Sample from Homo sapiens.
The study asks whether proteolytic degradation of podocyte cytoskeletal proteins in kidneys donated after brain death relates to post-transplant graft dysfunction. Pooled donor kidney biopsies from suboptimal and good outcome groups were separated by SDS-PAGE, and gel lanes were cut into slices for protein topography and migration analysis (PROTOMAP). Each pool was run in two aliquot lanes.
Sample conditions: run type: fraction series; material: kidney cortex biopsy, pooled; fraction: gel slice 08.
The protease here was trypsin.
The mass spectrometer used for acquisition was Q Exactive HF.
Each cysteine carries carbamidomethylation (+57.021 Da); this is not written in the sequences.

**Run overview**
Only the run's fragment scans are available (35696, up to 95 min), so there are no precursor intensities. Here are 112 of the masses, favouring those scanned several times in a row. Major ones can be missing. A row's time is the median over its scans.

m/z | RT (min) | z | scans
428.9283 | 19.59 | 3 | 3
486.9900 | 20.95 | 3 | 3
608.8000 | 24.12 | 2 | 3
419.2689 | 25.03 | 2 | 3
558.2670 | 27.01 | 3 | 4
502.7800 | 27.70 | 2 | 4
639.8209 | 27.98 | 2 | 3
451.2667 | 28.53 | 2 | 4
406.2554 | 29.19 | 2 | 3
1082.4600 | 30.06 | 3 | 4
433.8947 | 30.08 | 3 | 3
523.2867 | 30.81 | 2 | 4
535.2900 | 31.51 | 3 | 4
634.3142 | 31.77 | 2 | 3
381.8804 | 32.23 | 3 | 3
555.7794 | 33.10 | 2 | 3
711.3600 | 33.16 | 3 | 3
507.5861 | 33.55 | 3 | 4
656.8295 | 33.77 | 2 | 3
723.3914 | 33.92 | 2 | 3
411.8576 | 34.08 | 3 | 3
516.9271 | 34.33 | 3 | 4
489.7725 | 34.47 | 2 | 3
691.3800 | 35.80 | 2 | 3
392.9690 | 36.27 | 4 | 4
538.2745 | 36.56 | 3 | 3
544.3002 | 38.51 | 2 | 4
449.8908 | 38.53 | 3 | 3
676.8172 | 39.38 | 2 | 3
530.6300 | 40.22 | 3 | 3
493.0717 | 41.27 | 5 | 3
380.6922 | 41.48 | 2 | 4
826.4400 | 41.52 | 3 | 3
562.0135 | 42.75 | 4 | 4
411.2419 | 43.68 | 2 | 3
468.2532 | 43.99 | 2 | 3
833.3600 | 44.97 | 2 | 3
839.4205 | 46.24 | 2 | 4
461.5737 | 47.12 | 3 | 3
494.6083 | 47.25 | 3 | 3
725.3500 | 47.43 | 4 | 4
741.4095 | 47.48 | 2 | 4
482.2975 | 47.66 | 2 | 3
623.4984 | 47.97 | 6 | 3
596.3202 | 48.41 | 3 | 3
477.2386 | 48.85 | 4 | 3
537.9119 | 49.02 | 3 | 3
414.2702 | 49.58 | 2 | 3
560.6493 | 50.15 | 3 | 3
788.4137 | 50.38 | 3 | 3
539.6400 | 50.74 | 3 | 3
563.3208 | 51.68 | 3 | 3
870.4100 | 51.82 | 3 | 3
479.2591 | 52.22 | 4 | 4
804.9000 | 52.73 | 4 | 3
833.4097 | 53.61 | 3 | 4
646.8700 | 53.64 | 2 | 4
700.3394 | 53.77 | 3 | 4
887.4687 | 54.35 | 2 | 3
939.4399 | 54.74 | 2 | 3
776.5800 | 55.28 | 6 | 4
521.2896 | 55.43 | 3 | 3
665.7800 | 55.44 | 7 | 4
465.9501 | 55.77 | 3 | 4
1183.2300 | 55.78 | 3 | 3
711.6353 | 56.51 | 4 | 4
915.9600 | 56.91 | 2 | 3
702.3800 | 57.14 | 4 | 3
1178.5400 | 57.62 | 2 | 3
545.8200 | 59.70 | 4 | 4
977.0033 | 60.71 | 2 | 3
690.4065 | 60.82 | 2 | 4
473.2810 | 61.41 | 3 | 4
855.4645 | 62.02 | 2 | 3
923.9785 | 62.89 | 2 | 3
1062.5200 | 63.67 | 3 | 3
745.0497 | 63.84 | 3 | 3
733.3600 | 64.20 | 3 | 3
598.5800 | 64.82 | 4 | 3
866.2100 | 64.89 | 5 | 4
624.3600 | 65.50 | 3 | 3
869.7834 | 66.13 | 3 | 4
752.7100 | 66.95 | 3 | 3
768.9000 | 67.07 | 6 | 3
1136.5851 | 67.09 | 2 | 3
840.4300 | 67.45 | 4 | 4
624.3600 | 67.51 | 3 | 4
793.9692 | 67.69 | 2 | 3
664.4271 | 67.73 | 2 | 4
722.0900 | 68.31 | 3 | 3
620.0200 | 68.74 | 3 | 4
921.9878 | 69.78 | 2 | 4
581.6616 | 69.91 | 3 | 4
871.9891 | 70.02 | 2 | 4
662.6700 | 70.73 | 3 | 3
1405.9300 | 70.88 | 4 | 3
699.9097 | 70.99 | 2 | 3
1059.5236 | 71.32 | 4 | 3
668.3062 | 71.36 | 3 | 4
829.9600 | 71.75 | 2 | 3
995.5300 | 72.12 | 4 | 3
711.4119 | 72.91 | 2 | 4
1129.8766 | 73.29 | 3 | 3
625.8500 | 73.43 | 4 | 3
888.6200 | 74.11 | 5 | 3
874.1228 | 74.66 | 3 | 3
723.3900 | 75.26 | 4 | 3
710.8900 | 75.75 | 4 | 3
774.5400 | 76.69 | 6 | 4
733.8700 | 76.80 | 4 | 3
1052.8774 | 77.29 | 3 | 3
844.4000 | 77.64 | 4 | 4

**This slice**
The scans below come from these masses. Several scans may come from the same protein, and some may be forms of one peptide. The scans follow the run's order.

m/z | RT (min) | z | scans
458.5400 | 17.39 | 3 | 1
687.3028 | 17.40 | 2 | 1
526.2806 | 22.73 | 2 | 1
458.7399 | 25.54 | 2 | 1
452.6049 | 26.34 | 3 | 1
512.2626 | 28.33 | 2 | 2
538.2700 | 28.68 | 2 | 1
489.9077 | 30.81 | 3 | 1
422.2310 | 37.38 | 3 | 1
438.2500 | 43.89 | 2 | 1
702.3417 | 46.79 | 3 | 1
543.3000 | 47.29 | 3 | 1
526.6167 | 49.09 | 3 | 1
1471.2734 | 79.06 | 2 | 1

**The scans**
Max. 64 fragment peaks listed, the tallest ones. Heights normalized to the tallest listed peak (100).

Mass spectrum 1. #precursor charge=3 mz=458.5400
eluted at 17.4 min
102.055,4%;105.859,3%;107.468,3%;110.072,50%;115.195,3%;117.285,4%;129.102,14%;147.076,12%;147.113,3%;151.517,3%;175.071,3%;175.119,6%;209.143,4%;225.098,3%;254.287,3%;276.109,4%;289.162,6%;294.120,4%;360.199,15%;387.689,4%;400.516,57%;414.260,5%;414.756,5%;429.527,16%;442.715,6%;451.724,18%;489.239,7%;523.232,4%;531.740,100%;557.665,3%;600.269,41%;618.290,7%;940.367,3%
Possible peptides:
1. SSHCQREEAGGR [very likely]
Marked peaks:
y1	175.119
y3	289.162
y4	360.199
y5	489.239
y6	618.290
y7++	387.689
y8++	451.724
y9++	531.740
y10++	600.269
y10+++	400.516
y11+++	429.527
b2	175.071
y8-H2O++	442.715
y9-NH3++	523.232
b3-H2O	294.120
a2	147.076
SH internal	225.098
imm. E	102.055
imm. H	110.072

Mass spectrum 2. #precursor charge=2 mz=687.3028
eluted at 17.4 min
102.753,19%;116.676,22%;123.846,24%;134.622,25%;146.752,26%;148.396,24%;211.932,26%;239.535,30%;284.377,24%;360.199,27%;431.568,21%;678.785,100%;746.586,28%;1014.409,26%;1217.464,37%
Possible peptides:
1. SSHCQREEAGGR [toss-up]
Marked peaks:
y4	360.199
b8	1014.409
precursor-NH3++	678.785

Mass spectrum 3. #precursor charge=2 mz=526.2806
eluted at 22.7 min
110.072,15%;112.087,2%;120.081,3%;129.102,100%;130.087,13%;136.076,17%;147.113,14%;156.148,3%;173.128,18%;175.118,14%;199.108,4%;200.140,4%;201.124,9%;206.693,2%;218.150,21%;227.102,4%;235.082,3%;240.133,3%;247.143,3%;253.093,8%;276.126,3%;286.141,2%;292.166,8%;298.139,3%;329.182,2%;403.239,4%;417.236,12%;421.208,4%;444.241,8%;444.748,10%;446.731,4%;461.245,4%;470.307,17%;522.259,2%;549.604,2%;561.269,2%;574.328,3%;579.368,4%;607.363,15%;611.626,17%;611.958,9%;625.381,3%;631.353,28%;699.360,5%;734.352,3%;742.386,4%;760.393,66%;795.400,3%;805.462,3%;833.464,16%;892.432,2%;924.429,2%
Possible peptides:
1. YKEGLANTR [near certain]
Marked peaks:
y1	175.118
y4	461.245
y5	574.328
y6	631.353
y7	760.393
y8++	444.748
b2	292.166
b3	421.208
y7-H2O	742.386
imm. R-NH3	112.087
imm. Y	136.076

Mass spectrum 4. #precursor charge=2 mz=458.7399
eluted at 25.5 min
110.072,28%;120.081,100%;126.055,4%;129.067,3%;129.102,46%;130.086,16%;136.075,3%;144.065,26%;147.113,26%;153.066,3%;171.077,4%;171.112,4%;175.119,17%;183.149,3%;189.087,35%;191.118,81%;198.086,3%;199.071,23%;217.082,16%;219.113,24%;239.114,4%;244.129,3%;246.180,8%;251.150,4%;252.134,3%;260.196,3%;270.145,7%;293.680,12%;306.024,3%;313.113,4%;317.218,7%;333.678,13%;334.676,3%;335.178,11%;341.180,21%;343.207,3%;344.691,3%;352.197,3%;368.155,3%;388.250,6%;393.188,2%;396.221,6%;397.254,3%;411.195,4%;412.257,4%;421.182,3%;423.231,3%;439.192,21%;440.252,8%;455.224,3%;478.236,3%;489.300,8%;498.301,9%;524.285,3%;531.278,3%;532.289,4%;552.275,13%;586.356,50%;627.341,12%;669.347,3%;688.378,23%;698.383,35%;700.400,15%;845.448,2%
Possible peptides:
1. DTNPTAAVK [near certain]
Marked peaks:
y1	147.113
y2	246.180
y3	317.218
y4	388.250
y5	489.300
y6	586.356
y6++	293.680
y7	700.400
b2	217.082
y1-H2O	129.102
y1-NH3	130.086
b2-H2O	199.071
b3-H2O	313.113
a2	189.087
TAA internal	244.129
PTA-H2O internal	252.134
PTA internal	270.145
PTAA internal	341.180
PTAAV internal	440.252

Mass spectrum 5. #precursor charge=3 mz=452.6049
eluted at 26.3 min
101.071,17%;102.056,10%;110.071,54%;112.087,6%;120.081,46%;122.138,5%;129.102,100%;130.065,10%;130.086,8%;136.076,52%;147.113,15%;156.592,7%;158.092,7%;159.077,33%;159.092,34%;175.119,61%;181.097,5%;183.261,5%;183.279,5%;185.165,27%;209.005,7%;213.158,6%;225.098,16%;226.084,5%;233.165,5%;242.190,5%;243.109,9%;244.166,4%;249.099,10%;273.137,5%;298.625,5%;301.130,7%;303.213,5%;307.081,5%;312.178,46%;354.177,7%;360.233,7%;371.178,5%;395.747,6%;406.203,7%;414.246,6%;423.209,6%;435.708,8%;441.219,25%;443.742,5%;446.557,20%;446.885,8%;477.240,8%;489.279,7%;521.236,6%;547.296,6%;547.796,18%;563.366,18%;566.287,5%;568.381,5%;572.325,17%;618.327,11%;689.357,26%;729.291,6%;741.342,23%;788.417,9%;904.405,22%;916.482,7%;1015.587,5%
Possible peptides:
1. VLKVQVAEEGKR [near certain]
Marked peaks:
y1	175.119
y2	303.213
y3	360.233
y4	489.279
y5	618.327
y6	689.357
y7	788.417
y8	916.482
y10++	572.325
b2	213.158
b5	568.381
y1-NH3	158.092
a2	185.165
imm. Q	101.071
imm. E	102.056
imm. R-NH3	112.087
Probable second peptide in the scan: DAQHYGGWEHR (3+, m/z 452.53): y2 312.178, y3 441.219, b7 729.291, y6 741.342, y7 904.405

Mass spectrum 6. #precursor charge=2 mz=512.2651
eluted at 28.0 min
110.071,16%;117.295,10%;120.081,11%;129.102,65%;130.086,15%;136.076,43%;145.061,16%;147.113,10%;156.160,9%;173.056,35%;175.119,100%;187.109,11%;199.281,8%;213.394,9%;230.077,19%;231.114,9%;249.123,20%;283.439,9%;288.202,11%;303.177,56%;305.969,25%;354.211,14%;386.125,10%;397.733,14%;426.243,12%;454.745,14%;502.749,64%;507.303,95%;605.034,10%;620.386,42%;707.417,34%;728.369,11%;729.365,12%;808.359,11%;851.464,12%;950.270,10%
Possible peptides:
1. DGGSSLGFKR [near certain]
Marked peaks:
y1	175.119
y4	507.303
y5	620.386
y6	707.417
y6++	354.211
y7++	397.733
y8	851.464
y8++	426.243
y9++	454.745
b2	173.056
b3	230.077
b5-H2O	386.125
a2	145.061
imm. F	120.081

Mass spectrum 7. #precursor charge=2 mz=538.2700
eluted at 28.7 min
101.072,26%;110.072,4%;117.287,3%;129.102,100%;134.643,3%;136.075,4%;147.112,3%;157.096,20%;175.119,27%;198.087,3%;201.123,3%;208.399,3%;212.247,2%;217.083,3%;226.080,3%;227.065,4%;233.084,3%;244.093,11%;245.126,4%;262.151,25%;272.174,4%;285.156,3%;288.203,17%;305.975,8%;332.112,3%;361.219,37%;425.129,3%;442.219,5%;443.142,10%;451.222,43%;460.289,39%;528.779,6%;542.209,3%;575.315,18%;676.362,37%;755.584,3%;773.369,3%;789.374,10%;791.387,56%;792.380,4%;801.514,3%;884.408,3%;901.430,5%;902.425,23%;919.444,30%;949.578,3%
Possible peptides:
1. GVQDTDVVSR [very likely]
Marked peaks:
y1	175.119
y2	262.151
y3	361.219
y4	460.289
y5	575.315
y6	676.362
y7	791.387
y8	919.444
b2	157.096
b3	285.156
b9	901.430
y2-NH3	245.126
y8-NH3	902.425
y8-H2O++	451.222
b9-NH3	884.408
a2	129.102
DT internal	217.083
QD internal	244.093
imm. Q	101.072

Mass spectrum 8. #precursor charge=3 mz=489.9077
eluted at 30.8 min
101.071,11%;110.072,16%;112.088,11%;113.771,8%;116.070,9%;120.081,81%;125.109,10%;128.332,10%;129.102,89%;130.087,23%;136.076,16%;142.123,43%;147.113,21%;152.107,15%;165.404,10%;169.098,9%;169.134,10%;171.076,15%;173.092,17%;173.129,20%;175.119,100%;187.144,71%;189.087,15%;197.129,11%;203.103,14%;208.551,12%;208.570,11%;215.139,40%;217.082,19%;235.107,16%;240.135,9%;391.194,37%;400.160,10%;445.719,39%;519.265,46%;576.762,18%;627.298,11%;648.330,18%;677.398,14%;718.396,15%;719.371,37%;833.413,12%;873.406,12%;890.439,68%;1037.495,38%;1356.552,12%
Possible peptides:
1. LTTDFGNAEKTDR [near certain]
Marked peaks:
y1	175.119
y3	391.194
y5	648.330
y6	719.371
y7	833.413
y8	890.439
y8++	445.719
y9	1037.495
y9++	519.265
y10++	576.762
y11++	627.298
b2	215.139
y8-NH3	873.406
b2-H2O	197.129
a2	187.144
TD-CO internal	189.087
TT internal	203.103
TD internal	217.082
imm. R-NH3	112.088
imm. F	120.081

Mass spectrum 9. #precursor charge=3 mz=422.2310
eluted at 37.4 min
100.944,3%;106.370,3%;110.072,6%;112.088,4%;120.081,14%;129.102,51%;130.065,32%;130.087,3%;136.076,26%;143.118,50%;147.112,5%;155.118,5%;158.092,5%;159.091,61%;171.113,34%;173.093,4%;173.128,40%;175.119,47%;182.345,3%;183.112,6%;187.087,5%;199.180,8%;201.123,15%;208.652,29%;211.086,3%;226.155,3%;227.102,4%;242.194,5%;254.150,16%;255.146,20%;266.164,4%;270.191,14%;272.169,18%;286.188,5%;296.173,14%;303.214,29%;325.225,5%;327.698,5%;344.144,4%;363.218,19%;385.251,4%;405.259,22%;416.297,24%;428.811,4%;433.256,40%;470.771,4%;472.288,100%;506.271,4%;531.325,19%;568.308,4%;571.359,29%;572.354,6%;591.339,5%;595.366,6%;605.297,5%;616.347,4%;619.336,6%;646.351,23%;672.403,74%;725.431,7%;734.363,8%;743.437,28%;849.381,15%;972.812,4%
Possible peptides:
1. RLYWDDLKR [near certain]
Marked peaks:
y1	175.119
y2	303.214
y3	416.297
y3++	208.652
y4	531.325
y4++	266.164
y5	646.351
b2	270.191
b3	433.256
b4	619.336
b5	734.363
b6	849.381
y1-NH3	158.092
y2-NH3	286.188
a2	242.194
a3	405.259
a4	591.339
DDL internal	344.144
imm. R-NH3	112.088
imm. Y	136.076
imm. W	159.091
Probable second peptide in the scan: VATVSLPR (2+, m/z 421.76): b2 171.113, y2 272.169, y4 472.288, y5 571.359, y6 672.403, y7 743.437

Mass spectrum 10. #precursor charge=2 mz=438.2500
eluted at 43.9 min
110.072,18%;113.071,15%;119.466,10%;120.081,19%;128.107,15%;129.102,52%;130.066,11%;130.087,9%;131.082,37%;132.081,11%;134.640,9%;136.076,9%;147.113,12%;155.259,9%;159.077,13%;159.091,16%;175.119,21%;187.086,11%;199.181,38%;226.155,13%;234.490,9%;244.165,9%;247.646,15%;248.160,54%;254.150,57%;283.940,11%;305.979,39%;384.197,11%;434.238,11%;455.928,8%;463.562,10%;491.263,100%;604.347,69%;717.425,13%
Possible peptides:
1. GTLIGWTK [very likely]
Marked peaks:
y1	147.113
y2	248.160
y3	434.238
y4	491.263
y5	604.347
y6	717.425
b2	159.077
y1-H2O	129.102
y1-NH3	130.087
b3-H2O	254.150
a2	131.082
a3	244.165
imm. W	159.091

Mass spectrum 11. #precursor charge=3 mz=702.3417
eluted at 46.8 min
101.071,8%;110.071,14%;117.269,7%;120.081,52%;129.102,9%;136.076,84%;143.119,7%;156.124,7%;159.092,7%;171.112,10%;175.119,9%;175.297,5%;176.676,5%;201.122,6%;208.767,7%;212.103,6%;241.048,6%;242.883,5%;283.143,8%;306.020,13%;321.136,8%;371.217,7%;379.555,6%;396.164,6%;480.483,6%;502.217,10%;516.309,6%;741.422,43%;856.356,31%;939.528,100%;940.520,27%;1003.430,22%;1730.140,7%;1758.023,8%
Possible peptides:
1. HVQM[Oxidation]ESQFYPTPNEIIR [very likely]
Marked peaks:
y1	175.119
y6	741.422
y6++	371.217
y8	939.528
b5++	321.136
b7	856.356
b8	1003.430
b8++	502.217
PN internal	212.103
imm. Q	101.071
imm. H	110.071
imm. F	120.081
imm. Y	136.076

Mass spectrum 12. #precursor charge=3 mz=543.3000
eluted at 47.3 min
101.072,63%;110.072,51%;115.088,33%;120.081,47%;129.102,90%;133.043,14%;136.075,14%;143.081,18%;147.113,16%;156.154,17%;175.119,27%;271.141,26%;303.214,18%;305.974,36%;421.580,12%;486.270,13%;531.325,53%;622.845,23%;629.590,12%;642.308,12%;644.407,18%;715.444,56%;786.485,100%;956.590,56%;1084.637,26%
Possible peptides:
1. AAQLCGAGLAAIVEKR [very likely]
Marked peaks:
y1	175.119
y2	303.214
y4	531.325
y5	644.407
y6	715.444
y7	786.485
y9	956.590
y11	1084.637
y12++	622.845
b2	143.081
b3	271.141
a2	115.088
imm. Q	101.072
imm. C(cam)	133.043

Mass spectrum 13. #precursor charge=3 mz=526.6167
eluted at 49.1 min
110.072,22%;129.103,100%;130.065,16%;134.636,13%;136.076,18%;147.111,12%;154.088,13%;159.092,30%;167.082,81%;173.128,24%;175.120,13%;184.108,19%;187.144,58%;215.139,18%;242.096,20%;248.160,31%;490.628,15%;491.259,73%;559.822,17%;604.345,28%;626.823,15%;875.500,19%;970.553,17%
Compared with scan 10, this peptide measures about 702.34 Da heavier. The peaks in common include that scan's y1, y2, y4 and y5.
Possible peptides:
1. QMSIDKGTLIGWTK [very likely]
Marked peaks:
y1	147.111
y2	248.160
y4	491.259
y5	604.345
y8	875.500
y10++	559.822
y1-H2O	129.103
b2-H2O	242.096
imm. W	159.092

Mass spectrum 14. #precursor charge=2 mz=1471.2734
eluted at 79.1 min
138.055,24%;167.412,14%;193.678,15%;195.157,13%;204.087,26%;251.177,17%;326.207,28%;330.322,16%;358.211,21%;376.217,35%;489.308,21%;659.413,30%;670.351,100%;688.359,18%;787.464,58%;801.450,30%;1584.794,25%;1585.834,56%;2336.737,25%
Possible peptides:
1. [Acetyl]-LLGFGSALLDNVDPNPENFVGAGIIQTK [toss-up]
Marked peaks:
y3	376.217
y4	489.308
y6	659.413
y8	787.464
b3	326.207
b7	688.359
b8	801.450
y3-H2O	358.211
b2-H2O	251.177
b7-H2O	670.351

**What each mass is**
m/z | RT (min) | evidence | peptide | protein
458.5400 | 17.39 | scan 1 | SSHCQREEAGGR | INSR
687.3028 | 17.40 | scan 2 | SSHCQREEAGGR (uncertain) | INSR, if the peptide is right
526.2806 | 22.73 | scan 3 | YKEGLANTR | HKDC1
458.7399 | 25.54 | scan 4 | DTNPTAAVK | HKDC1
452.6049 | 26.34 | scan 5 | VLKVQVAEEGKR | HKDC1
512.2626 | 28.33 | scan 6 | DGGSSLGFKR | INSR
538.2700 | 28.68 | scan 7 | GVQDTDVVSR | HKDC1
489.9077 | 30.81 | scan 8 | LTTDFGNAEKTDR | TFRC
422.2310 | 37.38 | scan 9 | RLYWDDLKR | TFRC
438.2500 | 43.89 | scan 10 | GTLIGWTK | HKDC1
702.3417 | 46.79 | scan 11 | HVQM[Oxidation]ESQFYPTPNEIIR | HKDC1
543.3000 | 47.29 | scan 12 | AAQLCGAGLAAIVEKR | HKDC1
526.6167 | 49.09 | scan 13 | QMSIDKGTLIGWTK | HKDC1
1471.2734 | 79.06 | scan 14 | [Acetyl]-LLGFGSALLDNVDPNPENFVGAGIIQTK (only a guess) | AP2A1, if the peptide is right

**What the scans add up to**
- Scans 1 and 6: 2 peptides of Insulin receptor (INSR, P06213). These scans cover residues 1332-1353 of its 1382 residues. Scan 2 may belong here too.
- Scans 3, 4, 5, 7, 10, 11, 12 and 13: 8 peptides of Hexokinase HKDC1 (HKDC1, Q2TB90). These scans cover residues 54-62, 92-120, 179-188, 345-353, 607-620 and 829-844 of its 917 residues.
- Scans 8 and 9: 2 peptides of Transferrin receptor protein 1 (TFRC, P02786). These scans cover residues 121-129 and 656-668 of its 760 residues.